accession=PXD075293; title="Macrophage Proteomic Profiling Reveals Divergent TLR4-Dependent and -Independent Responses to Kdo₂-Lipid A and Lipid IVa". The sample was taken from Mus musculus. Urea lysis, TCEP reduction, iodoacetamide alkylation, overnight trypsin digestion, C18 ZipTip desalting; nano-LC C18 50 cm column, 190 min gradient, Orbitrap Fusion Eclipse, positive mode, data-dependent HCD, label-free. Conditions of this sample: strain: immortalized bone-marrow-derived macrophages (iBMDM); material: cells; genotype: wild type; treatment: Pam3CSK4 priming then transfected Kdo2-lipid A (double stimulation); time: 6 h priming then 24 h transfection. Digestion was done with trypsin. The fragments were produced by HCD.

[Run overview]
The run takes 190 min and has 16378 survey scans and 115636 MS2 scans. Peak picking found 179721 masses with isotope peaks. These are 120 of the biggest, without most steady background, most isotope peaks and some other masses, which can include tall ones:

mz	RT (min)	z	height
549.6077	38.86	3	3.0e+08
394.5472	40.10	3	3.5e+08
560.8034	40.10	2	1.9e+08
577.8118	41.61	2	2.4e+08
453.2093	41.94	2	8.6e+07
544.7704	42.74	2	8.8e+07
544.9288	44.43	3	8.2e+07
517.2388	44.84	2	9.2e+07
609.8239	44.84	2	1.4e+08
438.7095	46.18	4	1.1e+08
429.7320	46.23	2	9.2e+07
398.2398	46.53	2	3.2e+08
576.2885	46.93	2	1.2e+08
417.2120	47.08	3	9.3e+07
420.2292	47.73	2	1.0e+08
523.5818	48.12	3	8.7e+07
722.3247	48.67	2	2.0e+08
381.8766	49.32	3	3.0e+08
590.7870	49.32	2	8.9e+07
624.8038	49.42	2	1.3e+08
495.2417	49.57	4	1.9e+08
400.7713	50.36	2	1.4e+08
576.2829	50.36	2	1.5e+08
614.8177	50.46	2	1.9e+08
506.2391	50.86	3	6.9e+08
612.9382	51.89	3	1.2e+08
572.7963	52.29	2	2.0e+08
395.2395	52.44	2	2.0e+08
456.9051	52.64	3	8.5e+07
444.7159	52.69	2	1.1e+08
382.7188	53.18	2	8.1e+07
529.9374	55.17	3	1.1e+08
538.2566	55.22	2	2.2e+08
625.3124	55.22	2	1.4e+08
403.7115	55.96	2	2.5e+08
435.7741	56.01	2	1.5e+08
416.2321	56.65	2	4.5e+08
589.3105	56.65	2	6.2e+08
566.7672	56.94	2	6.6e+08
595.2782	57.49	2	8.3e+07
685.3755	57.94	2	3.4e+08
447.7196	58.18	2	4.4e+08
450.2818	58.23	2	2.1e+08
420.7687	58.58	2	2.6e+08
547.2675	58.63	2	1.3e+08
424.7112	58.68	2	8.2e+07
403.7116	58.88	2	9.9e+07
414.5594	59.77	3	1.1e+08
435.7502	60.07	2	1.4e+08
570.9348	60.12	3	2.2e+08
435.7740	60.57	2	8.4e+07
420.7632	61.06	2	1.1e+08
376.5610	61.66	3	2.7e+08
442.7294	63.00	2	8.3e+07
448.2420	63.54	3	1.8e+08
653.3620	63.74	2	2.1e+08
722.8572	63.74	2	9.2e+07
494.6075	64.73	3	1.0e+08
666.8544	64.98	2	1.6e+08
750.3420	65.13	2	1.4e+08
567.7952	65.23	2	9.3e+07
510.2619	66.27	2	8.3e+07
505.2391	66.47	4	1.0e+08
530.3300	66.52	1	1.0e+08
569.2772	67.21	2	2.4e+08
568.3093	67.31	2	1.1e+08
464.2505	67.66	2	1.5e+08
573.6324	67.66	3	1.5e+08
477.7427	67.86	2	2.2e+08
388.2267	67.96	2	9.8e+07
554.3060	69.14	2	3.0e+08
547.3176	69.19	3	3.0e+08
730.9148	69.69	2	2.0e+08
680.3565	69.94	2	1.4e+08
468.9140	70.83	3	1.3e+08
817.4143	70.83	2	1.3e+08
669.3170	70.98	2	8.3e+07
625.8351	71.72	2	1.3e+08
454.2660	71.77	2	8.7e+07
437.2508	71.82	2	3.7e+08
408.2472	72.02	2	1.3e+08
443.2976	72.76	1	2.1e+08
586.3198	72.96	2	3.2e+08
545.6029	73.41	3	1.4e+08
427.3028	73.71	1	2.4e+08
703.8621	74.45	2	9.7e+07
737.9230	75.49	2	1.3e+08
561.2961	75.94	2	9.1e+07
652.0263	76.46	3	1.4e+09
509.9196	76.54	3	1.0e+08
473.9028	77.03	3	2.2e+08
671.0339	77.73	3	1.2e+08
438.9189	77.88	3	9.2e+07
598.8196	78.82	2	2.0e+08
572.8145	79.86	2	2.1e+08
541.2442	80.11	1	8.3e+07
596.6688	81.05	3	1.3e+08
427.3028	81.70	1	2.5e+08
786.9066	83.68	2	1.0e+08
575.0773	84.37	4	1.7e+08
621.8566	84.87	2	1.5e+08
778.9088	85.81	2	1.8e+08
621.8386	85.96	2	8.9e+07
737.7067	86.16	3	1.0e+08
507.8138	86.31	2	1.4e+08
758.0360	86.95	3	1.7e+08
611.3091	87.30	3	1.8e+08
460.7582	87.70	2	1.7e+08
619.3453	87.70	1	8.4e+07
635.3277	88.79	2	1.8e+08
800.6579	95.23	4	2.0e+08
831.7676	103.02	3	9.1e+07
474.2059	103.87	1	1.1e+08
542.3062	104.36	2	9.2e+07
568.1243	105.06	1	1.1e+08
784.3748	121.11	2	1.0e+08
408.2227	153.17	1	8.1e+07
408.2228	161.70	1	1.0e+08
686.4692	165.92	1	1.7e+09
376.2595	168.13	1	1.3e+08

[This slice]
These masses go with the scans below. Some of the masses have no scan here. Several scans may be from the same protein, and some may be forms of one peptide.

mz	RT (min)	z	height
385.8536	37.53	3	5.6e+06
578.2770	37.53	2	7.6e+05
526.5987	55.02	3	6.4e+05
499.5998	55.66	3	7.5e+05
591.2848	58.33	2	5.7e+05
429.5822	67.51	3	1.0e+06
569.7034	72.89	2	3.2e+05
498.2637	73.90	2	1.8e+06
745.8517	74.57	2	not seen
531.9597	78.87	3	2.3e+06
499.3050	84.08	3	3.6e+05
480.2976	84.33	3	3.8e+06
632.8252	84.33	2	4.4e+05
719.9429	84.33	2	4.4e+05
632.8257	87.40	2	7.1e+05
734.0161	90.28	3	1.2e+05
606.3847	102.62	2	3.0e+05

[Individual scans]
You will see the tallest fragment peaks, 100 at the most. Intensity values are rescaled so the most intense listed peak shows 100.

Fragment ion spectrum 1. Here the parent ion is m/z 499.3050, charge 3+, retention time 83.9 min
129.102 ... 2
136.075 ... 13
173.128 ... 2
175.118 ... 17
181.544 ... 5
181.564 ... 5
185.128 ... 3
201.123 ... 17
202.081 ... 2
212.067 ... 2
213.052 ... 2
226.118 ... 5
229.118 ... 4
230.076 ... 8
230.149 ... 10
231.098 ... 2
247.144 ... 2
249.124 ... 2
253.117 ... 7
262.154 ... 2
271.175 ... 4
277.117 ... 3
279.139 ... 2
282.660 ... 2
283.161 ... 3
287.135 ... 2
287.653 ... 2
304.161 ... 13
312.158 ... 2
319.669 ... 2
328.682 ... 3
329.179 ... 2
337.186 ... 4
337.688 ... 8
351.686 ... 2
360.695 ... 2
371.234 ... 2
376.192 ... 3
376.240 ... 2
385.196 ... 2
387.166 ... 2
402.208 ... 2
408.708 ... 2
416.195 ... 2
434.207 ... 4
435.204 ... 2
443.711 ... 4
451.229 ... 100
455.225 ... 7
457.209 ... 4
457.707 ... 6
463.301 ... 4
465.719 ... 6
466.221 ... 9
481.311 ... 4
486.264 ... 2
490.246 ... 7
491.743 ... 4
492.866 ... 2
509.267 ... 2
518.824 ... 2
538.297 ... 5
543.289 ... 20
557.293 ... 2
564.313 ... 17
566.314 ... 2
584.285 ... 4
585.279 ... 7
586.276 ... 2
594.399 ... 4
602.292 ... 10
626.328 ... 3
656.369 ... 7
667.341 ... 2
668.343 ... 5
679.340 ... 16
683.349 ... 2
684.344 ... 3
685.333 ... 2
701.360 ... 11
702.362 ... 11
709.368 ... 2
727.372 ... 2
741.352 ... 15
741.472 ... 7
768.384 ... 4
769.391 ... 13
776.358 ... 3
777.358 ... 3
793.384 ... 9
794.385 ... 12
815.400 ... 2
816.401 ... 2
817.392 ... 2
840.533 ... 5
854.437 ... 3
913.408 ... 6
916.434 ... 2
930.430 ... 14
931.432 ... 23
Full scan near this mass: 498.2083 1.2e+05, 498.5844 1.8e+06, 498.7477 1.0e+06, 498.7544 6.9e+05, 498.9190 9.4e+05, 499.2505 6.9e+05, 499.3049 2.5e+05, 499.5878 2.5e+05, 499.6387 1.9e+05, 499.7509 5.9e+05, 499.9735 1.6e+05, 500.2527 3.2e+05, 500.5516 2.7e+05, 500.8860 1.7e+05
What each peak is: no ion series assigned
Leading candidate: unidentified

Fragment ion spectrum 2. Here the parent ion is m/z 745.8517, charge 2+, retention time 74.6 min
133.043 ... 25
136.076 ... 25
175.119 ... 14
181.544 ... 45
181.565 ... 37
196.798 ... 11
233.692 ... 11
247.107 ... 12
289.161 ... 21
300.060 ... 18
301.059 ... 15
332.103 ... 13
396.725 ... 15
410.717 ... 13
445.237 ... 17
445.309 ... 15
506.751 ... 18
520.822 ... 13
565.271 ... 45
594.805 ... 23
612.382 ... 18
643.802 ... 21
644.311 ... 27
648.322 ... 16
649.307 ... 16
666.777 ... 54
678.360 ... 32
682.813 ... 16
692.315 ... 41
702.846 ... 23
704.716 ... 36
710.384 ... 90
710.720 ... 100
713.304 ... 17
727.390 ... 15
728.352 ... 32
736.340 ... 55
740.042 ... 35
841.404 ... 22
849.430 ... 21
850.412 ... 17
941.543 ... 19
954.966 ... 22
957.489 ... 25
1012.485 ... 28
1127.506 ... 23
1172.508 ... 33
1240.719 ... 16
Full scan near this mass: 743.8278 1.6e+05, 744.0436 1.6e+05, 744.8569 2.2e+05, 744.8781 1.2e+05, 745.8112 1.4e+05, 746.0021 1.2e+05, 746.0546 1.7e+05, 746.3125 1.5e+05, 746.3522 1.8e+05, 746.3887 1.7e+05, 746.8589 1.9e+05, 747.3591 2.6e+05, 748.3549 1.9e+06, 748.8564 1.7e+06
What each peak is: {"736.340": "y7", "1012.485": "y9", "136.076": "immonium Y", "1127.506": "y10", "289.161": "y3", "849.430": "y8", "506.751": "y9²⁺", "649.307": "y6", "175.119": "y1", "247.107": "b2-H2O"}
Leading candidate: YTVDYLSNM[+15.9949]VGGR (secure)
Source protein: Bleomycin hydrolase (Blmh, Q8R016)

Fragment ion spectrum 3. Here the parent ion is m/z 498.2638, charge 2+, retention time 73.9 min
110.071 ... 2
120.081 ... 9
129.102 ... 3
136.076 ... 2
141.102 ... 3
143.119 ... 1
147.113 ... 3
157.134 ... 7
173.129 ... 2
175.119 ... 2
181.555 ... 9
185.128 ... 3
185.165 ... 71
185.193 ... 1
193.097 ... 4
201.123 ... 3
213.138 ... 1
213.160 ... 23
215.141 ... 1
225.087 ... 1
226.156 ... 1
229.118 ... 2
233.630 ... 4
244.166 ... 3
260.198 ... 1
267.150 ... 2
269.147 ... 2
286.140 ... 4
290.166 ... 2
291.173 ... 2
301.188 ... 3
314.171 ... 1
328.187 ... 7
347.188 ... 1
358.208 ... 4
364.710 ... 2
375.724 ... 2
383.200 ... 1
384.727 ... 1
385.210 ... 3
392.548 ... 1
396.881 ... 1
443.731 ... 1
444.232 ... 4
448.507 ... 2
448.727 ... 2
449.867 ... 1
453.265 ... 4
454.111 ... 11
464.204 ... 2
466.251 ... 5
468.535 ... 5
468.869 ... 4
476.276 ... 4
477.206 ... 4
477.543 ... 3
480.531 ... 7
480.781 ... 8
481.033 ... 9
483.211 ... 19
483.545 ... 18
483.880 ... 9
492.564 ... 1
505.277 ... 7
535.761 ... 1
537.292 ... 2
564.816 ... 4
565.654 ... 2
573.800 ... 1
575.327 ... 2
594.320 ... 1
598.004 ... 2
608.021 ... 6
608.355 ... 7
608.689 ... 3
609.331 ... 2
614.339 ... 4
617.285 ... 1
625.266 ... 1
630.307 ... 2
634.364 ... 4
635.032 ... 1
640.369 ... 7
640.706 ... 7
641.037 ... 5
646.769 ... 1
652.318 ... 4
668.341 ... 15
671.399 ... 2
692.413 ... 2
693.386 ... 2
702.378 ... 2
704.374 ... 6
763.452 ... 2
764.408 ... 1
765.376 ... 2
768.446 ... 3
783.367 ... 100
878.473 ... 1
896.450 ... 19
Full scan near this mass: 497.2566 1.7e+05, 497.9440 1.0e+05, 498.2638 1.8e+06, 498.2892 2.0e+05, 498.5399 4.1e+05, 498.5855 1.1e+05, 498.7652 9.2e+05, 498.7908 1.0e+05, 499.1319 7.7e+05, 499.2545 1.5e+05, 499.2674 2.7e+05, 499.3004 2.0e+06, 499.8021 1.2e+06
What each peak is: {"783.367": "y7", "185.165": "a2", "213.160": "b2", "896.450": "y8", "668.341": "y6", "120.081": "immonium F", "328.187": "b3", "505.277": "y5", "358.208": "y4", "301.188": "y3", "147.113": "y1", "244.166": "y2", "201.123": "int LD-CO", "129.102": "y1-H2O", "136.076": "immonium Y", "229.118": "int LD", "448.727": "y8²⁺", "226.156": "y2-H2O"}
Leading candidate: VLDYFGGPK (secure)
Source protein: Protein CREG1 (Creg1, O88668)

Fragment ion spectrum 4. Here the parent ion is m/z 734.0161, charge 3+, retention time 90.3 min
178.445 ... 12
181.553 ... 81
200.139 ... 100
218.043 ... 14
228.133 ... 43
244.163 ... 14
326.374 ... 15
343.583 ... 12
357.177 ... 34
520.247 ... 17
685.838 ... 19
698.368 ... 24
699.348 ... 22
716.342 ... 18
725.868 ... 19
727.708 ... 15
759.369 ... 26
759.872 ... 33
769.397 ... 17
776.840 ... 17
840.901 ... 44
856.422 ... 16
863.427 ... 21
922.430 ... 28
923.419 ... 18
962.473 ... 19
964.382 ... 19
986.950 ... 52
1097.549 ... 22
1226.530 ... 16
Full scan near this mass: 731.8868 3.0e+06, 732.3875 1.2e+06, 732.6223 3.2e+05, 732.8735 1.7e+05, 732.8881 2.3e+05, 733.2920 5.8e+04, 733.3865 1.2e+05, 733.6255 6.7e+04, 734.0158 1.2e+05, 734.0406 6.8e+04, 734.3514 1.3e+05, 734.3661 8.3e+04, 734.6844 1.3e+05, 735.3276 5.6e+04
What each peak is: {"200.139": "a2", "986.950": "y17²⁺", "840.901": "y15²⁺", "228.133": "b2", "357.177": "b3", "759.872": "y14²⁺ isotope", "922.430": "y16²⁺", "759.369": "y14²⁺", "1097.549": "y10", "685.838": "y13²⁺", "769.397": "y6", "520.247": "b4"}
Leading candidate: [+57.0215]-AVEYYFASDASAVIEHTNR (outside chance)
Source protein: Glutamine--fructose-6-phosphate aminotransferase [isomerizing] 1 (Gfpt1, P47856), if the peptide is right

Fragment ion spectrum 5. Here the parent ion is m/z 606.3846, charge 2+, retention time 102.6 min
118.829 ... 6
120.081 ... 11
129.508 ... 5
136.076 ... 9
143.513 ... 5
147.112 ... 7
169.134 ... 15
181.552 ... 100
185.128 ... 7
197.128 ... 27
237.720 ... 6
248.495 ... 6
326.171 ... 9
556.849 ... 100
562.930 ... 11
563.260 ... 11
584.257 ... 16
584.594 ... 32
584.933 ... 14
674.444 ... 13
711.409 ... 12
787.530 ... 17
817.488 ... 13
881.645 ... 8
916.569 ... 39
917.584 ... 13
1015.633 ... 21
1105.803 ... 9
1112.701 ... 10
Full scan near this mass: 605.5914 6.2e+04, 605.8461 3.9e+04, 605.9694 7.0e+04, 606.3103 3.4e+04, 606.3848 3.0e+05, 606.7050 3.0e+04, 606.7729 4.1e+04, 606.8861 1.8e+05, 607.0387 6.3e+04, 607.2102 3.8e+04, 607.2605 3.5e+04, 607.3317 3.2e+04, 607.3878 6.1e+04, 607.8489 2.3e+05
What each peak is: {"556.849": "y10²⁺", "916.569": "y8", "197.128": "b2", "1015.633": "y9", "787.530": "y7", "169.134": "a2", "674.444": "y6", "1112.701": "y10", "326.171": "int PVE", "147.112": "y1"}
Leading candidate: VPVEITISLLK (secure)
Source protein: UMP-CMP kinase (Cmpk1, Q9DBP5)

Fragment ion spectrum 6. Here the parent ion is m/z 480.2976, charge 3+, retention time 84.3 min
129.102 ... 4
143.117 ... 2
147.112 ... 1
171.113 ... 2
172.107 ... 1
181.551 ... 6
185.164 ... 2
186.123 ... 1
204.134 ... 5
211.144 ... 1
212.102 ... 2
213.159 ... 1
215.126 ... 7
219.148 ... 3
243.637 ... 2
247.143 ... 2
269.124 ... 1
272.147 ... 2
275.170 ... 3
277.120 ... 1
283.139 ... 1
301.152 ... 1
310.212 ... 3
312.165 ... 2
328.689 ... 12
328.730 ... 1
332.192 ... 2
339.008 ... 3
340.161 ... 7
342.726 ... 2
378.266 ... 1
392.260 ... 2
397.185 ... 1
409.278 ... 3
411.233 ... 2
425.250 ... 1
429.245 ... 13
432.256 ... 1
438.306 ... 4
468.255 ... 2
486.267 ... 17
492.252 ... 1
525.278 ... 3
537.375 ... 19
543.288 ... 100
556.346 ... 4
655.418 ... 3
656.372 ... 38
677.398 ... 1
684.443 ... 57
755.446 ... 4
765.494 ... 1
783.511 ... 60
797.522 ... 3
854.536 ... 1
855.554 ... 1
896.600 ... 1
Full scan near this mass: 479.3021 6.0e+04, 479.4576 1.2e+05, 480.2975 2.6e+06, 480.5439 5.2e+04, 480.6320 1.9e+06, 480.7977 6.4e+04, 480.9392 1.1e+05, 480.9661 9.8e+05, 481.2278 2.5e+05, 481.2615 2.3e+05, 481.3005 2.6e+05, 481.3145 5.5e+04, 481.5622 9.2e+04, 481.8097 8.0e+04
What each peak is: {"543.288": "y7", "783.511": "b7", "684.443": "b6", "656.372": "y8", "537.375": "b5", "486.267": "y6", "429.245": "y5", "328.689": "y8²⁺", "215.126": "y5²⁺", "204.134": "y2", "755.446": "y9", "556.346": "int PLVVF", "438.306": "b4", "129.102": "y1-H2O", "219.148": "int VF-CO", "310.212": "int PLV", "409.278": "int PLVV", "655.418": "int PLVVFV", "275.170": "y3", "185.164": "int LV-CO", "143.117": "int LG-CO", "247.143": "int VF", "243.637": "y6²⁺", "272.147": "y7²⁺", "171.113": "int LG", "342.726": "b6²⁺", "392.260": "b7²⁺", "332.192": "y4", "212.102": "int GGP", "213.159": "int LV", "896.600": "b8", "147.112": "y1", "186.123": "y2-H2O", "283.139": "int GPGA", "269.124": "int GGPG", "765.494": "b7-H2O", "211.144": "b4-NH3²⁺"}
Leading candidate: KPLVVFVLGGPGAGK (secure)
Source protein: UMP-CMP kinase (Cmpk1, Q9DBP5)

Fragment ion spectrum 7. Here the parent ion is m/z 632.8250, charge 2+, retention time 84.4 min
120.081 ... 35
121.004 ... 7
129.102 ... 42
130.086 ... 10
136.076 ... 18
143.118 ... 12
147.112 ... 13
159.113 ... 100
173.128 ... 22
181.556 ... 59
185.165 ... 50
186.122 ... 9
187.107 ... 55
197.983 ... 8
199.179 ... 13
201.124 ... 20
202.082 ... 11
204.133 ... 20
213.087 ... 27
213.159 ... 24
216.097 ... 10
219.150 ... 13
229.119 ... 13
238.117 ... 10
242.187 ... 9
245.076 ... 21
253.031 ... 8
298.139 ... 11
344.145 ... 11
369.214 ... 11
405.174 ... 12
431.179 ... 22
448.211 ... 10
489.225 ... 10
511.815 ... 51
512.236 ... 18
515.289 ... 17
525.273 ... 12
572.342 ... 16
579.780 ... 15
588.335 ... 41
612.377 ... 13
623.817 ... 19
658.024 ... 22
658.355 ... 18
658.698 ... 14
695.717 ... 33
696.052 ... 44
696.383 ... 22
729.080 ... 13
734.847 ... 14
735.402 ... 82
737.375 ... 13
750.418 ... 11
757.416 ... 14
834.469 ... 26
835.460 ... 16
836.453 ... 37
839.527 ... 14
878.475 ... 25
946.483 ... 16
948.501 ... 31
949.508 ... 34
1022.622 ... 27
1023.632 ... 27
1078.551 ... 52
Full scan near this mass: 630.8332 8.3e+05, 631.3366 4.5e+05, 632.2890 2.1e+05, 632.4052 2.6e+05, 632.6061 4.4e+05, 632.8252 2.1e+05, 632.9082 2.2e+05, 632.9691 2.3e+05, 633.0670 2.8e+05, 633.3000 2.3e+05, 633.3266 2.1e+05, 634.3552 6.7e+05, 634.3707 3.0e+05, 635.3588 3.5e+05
What each peak is: {"159.113": "a2", "735.402": "y6", "187.107": "b2", "129.102": "y1-H2O", "588.335": "y5", "120.081": "immonium F", "834.469": "y7", "431.179": "b4", "623.817": "precursor-H2O²⁺", "512.236": "b5-H2O", "946.483": "y8-NH3", "147.112": "y1", "344.145": "int VDE", "130.086": "y1-NH3"}
Leading candidate: SVDEVFGE[+57.0215]VVK (favoured)
Source protein: UMP-CMP kinase (Cmpk1, Q9DBP5), if the peptide is right

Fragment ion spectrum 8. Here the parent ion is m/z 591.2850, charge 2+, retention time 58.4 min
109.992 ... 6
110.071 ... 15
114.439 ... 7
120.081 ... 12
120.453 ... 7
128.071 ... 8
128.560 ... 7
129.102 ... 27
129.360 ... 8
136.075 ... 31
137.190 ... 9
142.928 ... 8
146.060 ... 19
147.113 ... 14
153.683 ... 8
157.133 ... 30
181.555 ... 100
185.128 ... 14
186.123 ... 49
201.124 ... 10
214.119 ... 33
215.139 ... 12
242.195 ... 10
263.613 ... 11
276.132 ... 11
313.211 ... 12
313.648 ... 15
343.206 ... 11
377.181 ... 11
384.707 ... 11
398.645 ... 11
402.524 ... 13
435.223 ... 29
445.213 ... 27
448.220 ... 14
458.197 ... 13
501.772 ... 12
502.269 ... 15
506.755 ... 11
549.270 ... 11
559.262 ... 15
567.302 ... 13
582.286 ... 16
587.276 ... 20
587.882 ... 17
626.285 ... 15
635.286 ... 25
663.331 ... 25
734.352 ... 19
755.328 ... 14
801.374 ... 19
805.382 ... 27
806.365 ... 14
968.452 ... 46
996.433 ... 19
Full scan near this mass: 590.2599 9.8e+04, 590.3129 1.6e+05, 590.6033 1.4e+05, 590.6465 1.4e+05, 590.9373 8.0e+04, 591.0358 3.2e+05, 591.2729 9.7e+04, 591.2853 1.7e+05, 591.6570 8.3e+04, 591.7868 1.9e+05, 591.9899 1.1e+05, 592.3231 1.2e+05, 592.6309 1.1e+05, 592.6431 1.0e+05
What each peak is: {"186.123": "a2", "968.452": "y9", "214.119": "b2", "136.075": "immonium Y", "129.102": "y1-H2O", "805.382": "y8", "635.286": "y6", "734.352": "y7", "582.286": "precursor-H2O²⁺", "147.113": "y1", "448.220": "b4", "377.181": "b3"}
Leading candidate: [+57.0215]-GVYAVGDVC[+57.0215]GK (favoured)
Source protein: Glutathione reductase, mitochondrial (Gsr, P47791), if the peptide is right

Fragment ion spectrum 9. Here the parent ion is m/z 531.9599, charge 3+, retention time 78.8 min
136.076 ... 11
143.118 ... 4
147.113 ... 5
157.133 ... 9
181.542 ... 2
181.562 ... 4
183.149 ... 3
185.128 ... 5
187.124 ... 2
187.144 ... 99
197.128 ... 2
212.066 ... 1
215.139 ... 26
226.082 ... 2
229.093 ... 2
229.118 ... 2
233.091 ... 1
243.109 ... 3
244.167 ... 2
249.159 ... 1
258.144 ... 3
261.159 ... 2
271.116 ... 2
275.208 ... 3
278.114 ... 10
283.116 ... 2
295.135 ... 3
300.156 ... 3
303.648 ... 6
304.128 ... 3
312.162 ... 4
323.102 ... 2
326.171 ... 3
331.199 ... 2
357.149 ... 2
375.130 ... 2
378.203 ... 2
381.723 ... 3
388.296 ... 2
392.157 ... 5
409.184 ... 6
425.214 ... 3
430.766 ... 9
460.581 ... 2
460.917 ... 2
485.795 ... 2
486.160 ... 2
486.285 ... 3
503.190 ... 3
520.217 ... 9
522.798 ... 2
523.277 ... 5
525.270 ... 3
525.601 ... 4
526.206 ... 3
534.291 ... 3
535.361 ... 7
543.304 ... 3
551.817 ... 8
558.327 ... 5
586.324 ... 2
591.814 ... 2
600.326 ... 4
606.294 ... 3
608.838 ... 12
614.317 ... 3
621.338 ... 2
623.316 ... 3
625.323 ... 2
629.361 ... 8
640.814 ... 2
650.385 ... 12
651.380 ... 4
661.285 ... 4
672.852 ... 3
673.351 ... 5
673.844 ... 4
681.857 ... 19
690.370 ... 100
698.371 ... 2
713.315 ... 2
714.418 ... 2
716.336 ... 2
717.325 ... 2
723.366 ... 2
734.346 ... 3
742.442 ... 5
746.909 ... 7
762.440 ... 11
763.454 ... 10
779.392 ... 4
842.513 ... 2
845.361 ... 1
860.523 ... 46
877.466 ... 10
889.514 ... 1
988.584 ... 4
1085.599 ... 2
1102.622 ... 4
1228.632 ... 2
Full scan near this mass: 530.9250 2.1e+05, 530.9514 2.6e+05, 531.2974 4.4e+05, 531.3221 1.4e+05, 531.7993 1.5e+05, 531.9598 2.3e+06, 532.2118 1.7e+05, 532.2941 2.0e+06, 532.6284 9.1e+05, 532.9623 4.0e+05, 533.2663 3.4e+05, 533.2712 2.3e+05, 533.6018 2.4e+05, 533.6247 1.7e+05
What each peak is: {"690.370": "y11²⁺", "187.144": "a2", "860.523": "y7", "215.139": "b2", "681.857": "y11-NH3²⁺", "608.838": "y10²⁺", "650.385": "y5", "136.076": "immonium Y", "278.114": "int YN", "430.766": "y7²⁺", "520.217": "int YNNQ", "551.817": "y9²⁺", "746.909": "y12²⁺", "535.361": "y4", "147.113": "y1", "392.157": "int YNN", "1102.622": "y9", "600.326": "y10-NH3²⁺", "988.584": "y8", "486.285": "y8-NH3²⁺", "275.208": "y2", "734.346": "b6", "243.109": "int NQ", "606.294": "b5", "326.171": "int PID", "543.304": "y9-NH3²⁺", "586.324": "int PIDFL", "357.149": "int NNQ", "460.917": "y11³⁺ isotope", "717.325": "b6-NH3", "714.418": "int PIDFLK", "229.093": "int NN", "229.118": "int ID", "842.513": "y7-H2O", "460.581": "y11³⁺", "1085.599": "y9-NH3", "378.203": "b3", "485.795": "y8-H2O²⁺", "388.296": "y3", "261.159": "int FL", "197.128": "b2-H2O", "716.336": "b6-H2O"}
Leading candidate: TLYNNQPIDFLKK (secure)
Source protein: Bleomycin hydrolase (Blmh, Q8R016)

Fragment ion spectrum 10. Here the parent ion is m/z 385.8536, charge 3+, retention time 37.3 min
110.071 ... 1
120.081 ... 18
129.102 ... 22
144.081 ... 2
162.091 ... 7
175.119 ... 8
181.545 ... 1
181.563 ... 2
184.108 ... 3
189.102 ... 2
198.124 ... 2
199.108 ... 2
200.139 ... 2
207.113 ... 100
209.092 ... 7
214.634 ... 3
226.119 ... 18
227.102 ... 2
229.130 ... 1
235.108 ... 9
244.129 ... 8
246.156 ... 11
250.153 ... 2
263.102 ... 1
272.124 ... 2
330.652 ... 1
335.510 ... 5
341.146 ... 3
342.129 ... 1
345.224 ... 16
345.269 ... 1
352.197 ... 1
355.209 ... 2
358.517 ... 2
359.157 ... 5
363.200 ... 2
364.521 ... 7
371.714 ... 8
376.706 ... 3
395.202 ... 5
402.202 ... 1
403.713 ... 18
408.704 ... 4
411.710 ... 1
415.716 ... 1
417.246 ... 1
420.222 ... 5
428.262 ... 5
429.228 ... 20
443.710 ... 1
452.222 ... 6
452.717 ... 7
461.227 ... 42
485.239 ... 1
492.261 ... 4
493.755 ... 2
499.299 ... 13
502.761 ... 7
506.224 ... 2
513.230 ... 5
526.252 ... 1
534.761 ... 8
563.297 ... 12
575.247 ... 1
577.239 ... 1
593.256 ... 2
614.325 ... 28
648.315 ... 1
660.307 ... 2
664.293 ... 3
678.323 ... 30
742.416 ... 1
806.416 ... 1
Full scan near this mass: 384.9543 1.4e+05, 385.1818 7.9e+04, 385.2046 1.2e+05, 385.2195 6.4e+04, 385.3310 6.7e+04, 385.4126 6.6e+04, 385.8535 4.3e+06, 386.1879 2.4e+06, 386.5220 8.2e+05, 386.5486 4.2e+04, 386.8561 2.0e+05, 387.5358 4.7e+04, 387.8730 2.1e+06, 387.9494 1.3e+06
What each peak is: {"207.113": "a2", "461.227": "y8²⁺", "678.323": "y6", "614.325": "y6-CH4SO", "429.228": "y8-CH4SO²⁺", "120.081": "immonium F", "403.713": "y7²⁺", "345.224": "y3", "499.299": "y5-CH4SO", "563.297": "y5", "246.156": "y2", "235.108": "b2", "371.714": "y7-CH4SO²⁺", "175.119": "y1", "534.761": "y9²⁺", "244.129": "int DK", "364.521": "precursor-CH4SO³⁺", "502.761": "y9-CH4SO²⁺", "452.717": "y8-NH3²⁺", "452.222": "y8-H2O²⁺", "428.262": "y4-CH4SO", "359.157": "int DKD", "395.202": "y7-NH3²⁺", "492.261": "y4", "664.293": "b6", "660.307": "y6-H2O", "593.256": "b5", "506.224": "int FDKD", "229.130": "y2-NH3", "806.416": "y7", "526.252": "y9-NH3²⁺", "742.416": "y7-CH4SO", "263.102": "int FD", "575.247": "b5-H2O"}
Leading candidate: SFDKDAM[+15.9949]VAR (secure)
Source protein: Transaldolase (Taldo1, Q93092)

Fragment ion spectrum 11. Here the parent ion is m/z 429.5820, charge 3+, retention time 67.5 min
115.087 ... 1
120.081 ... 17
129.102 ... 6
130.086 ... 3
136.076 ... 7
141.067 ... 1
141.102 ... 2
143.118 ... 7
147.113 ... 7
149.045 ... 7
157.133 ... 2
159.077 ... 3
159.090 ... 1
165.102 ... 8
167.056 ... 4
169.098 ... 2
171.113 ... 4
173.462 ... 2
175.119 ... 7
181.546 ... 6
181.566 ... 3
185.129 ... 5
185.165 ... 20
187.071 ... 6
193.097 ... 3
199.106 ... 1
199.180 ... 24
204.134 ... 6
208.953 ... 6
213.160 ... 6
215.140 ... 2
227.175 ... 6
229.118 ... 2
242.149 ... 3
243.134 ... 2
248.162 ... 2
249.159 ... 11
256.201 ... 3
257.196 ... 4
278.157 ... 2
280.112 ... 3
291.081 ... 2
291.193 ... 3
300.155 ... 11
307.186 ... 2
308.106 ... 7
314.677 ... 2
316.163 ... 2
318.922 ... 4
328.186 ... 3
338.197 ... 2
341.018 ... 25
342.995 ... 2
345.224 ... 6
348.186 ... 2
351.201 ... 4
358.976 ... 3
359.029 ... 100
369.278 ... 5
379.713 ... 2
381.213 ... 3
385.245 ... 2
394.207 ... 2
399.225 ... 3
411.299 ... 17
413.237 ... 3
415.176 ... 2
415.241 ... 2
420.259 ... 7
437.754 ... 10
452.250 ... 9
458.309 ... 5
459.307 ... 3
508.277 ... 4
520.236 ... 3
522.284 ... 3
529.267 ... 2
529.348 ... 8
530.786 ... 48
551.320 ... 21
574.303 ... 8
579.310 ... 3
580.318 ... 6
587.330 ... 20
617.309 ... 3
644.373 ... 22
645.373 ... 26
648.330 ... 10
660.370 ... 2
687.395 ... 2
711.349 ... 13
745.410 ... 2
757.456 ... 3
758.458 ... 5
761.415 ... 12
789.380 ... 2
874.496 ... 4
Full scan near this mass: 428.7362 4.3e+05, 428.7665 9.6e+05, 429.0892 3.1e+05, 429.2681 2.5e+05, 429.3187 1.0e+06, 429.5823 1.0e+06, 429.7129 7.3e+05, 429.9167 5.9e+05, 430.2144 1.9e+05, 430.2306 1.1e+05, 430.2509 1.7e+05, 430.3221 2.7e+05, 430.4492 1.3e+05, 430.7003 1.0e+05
What each peak is: {"530.786": "y9²⁺", "199.180": "a2", "587.330": "y10²⁺", "761.415": "y6", "300.155": "int LGE", "648.330": "y5", "437.754": "y7²⁺", "147.113": "y1", "129.102": "y1-H2O", "227.175": "b2", "874.496": "y7", "520.236": "y4", "130.086": "y1-NH3", "256.201": "a3", "413.237": "b4", "381.213": "y6²⁺", "348.186": "y3", "385.245": "a4"}
Leading candidate: LLGELLKD[+57.0215]NSK (favoured) / LLGELLK[+57.0215]DNSK (outside chance)
Too few site-determining ions to place the modification firmly.
Source protein: Transaldolase (Taldo1, Q93092), if the peptide is right

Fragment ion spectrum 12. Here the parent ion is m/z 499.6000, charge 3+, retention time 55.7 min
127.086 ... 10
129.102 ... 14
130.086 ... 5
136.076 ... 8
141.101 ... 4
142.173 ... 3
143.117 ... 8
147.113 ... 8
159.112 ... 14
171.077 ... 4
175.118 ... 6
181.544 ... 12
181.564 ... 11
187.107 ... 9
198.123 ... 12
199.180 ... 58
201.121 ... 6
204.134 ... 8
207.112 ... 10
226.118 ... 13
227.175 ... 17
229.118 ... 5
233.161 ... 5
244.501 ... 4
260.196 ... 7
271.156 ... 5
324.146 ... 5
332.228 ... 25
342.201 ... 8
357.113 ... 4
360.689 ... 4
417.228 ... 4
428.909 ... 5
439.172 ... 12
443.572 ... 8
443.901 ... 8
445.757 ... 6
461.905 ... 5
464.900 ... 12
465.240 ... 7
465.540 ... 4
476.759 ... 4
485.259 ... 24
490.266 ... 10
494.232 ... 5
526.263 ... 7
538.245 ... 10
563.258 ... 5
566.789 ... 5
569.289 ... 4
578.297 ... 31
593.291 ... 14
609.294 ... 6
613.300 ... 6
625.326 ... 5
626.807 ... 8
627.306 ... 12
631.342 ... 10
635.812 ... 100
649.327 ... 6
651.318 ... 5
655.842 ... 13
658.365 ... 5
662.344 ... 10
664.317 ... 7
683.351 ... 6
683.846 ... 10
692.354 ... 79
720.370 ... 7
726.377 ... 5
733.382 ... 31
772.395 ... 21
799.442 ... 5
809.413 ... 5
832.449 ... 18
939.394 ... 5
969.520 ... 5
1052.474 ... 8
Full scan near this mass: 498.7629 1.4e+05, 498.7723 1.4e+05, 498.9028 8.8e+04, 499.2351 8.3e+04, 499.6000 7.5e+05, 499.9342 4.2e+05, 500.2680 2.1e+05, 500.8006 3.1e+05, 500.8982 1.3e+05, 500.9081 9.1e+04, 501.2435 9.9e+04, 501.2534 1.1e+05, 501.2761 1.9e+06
What each peak is: {"635.812": "y10²⁺", "692.354": "y11²⁺", "199.180": "a2", "578.297": "y9²⁺", "733.382": "y6", "332.228": "y2", "485.259": "y8²⁺", "832.449": "y7", "227.175": "b2", "129.102": "y1-H2O", "627.306": "y10-H2O²⁺ isotope", "439.172": "int DWH", "662.344": "y5", "683.846": "y11-NH3²⁺", "626.807": "y10-H2O²⁺", "342.201": "b3", "147.113": "y1", "683.351": "y11-H2O²⁺", "229.118": "int LD", "461.905": "y11³⁺", "969.520": "y8", "130.086": "y1-NH3", "324.146": "int WH", "569.289": "y9-H2O²⁺"}
Leading candidate: ILDWHVANTDK[+57.0215]K (favoured)
Source protein: Transaldolase (Taldo1, Q93092), if the peptide is right

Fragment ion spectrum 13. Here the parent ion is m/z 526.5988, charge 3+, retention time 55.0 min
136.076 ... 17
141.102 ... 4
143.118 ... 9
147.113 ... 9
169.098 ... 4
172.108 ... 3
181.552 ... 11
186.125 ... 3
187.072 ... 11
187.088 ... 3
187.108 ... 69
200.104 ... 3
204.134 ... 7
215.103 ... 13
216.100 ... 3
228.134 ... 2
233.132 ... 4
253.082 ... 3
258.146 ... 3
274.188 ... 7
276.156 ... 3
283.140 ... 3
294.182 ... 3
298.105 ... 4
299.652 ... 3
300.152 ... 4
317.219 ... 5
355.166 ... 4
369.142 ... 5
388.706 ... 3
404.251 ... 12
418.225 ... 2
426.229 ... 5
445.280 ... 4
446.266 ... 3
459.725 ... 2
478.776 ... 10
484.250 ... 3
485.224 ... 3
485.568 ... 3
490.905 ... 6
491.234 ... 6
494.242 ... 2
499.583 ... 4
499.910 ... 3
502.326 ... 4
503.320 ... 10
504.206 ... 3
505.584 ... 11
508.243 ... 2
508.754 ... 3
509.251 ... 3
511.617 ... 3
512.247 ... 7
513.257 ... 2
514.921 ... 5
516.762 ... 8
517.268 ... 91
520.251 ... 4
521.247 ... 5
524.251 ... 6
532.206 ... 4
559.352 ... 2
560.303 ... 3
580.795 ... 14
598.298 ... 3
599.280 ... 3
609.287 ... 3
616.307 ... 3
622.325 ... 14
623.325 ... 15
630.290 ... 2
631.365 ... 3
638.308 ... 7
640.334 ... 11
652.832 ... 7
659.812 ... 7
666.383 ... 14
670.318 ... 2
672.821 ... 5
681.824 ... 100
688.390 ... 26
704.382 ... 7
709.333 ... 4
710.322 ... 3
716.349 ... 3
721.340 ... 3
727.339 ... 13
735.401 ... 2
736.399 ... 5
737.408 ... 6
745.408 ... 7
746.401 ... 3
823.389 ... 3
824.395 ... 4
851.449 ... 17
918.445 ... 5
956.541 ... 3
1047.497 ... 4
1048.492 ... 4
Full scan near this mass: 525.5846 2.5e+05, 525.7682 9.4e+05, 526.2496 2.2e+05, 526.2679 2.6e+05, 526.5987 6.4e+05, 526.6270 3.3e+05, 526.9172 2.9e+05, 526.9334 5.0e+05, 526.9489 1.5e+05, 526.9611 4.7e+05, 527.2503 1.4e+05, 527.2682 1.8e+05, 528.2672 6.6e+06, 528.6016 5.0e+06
What each peak is: {"688.390": "y6", "136.076": "immonium Y", "851.449": "y7", "727.339": "b6", "147.113": "y1", "512.247": "b4", "426.229": "y7²⁺", "709.333": "b6-H2O", "355.166": "b6-H2O²⁺", "502.326": "y4", "186.125": "b1", "710.322": "b6-NH3", "631.365": "y5", "484.250": "a4", "283.140": "b2-NH3", "276.156": "y2", "258.146": "y2-H2O", "599.280": "b5", "716.349": "b12²⁺", "494.242": "b4-H2O"}
Leading candidate: [+57.0215]-KNPDSQYGELIEK (uncertain) / K[+57.0215]NPDSQYGELIEK (uncertain)
Too few site-determining ions to place the modification firmly.
Source protein: UMP-CMP kinase (Cmpk1, Q9DBP5)

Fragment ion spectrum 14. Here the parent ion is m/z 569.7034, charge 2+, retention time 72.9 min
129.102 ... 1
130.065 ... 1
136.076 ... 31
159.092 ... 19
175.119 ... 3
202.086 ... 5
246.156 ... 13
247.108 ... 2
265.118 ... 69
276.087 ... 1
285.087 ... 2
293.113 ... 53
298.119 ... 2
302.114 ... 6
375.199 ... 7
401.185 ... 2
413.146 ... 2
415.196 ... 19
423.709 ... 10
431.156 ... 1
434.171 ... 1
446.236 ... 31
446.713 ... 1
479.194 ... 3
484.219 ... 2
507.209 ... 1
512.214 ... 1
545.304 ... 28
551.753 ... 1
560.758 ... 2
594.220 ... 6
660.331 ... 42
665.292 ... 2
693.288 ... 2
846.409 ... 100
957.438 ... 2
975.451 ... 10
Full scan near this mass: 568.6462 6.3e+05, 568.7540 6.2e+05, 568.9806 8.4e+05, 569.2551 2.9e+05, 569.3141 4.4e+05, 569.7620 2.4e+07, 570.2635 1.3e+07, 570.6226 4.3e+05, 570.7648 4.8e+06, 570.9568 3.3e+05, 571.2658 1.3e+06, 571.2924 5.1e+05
What each peak is: no ion series assigned
Leading candidate: no confident match
A peptide near this m/z would explain some peaks: YEWDVAEAR (2+, m/z 569.76): y1 175.119, y2 246.156, b2 293.113, y3 375.199, y4 446.236, b3 479.194, y5 545.304, b4 594.220, y6 660.331, b5 693.288, y7 846.409, y8 975.451

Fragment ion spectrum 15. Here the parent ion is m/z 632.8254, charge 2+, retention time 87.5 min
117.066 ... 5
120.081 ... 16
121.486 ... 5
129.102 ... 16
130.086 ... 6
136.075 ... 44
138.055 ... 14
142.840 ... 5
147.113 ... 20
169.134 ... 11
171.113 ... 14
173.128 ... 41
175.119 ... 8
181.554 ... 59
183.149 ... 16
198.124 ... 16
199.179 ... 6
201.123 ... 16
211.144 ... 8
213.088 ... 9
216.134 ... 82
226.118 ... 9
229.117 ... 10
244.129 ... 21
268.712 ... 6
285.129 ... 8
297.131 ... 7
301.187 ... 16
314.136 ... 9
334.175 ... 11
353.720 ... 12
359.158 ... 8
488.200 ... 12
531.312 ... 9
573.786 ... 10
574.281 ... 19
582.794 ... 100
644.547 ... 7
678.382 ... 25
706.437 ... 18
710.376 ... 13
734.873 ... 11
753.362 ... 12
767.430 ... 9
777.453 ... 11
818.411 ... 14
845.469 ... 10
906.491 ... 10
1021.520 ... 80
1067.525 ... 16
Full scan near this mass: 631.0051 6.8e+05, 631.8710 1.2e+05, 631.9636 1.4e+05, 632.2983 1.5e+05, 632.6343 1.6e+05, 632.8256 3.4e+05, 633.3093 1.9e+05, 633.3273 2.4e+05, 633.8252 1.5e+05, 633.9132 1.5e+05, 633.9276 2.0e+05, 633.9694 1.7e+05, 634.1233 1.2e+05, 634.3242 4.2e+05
What each peak is: {"216.134": "a2", "1021.520": "y9", "678.382": "y6", "244.129": "b2", "147.113": "y1", "129.102": "y1-H2O", "120.081": "immonium F", "488.200": "b4", "777.453": "y7", "906.491": "y8", "226.118": "b2-H2O", "531.312": "y5", "359.158": "b3", "130.086": "y1-NH3", "117.066": "a1"}
Leading candidate: [+57.0215]-SVDEVFGEVVK (uncertain)
Source protein: UMP-CMP kinase (Cmpk1, Q9DBP5), if the peptide is right

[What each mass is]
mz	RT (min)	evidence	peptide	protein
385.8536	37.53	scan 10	SFDKDAM[+15.9949]VAR	Taldo1
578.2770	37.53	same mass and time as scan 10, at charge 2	SFDKDAM[+15.9949]VAR	Taldo1
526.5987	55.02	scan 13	[+57.0215]-KNPDSQYGELIEK (site uncertain)	Cmpk1
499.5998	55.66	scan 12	ILDWHVANTDK[+57.0215]K (uncertain)	Taldo1, if the peptide is right
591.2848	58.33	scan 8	[+57.0215]-GVYAVGDVC[+57.0215]GK (uncertain)	Gsr, if the peptide is right
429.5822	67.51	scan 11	LLGELLKD[+57.0215]NSK (uncertain)	Taldo1, if the peptide is right
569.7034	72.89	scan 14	unassigned	-
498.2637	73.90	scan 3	VLDYFGGPK	Creg1
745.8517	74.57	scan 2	YTVDYLSNM[+15.9949]VGGR	Blmh
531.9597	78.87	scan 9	TLYNNQPIDFLKK	Blmh
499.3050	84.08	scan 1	unassigned	-
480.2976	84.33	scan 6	KPLVVFVLGGPGAGK	Cmpk1
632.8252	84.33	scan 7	SVDEVFGE[+57.0215]VVK (uncertain)	Cmpk1, if the peptide is right
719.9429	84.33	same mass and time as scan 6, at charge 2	KPLVVFVLGGPGAGK	Cmpk1
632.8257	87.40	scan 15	[+57.0215]-SVDEVFGEVVK (uncertain)	Cmpk1, if the peptide is right
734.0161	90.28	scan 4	[+57.0215]-AVEYYFASDASAVIEHTNR (only a guess)	Gfpt1, if the peptide is right
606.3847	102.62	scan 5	VPVEITISLLK	Cmpk1

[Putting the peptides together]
- Scans 2 and 9: 2 peptides of Bleomycin hydrolase (Blmh, Q8R016). These scans cover residues 284-296 and 298-310 of its 455 residues.
- Scans 5, 6 and 13: 3 peptides of UMP-CMP kinase (Cmpk1, Q9DBP5). These scans cover residues 2-16, 43-55 and 63-73 of its 196 residues. Scans 7 and 15 may belong here too.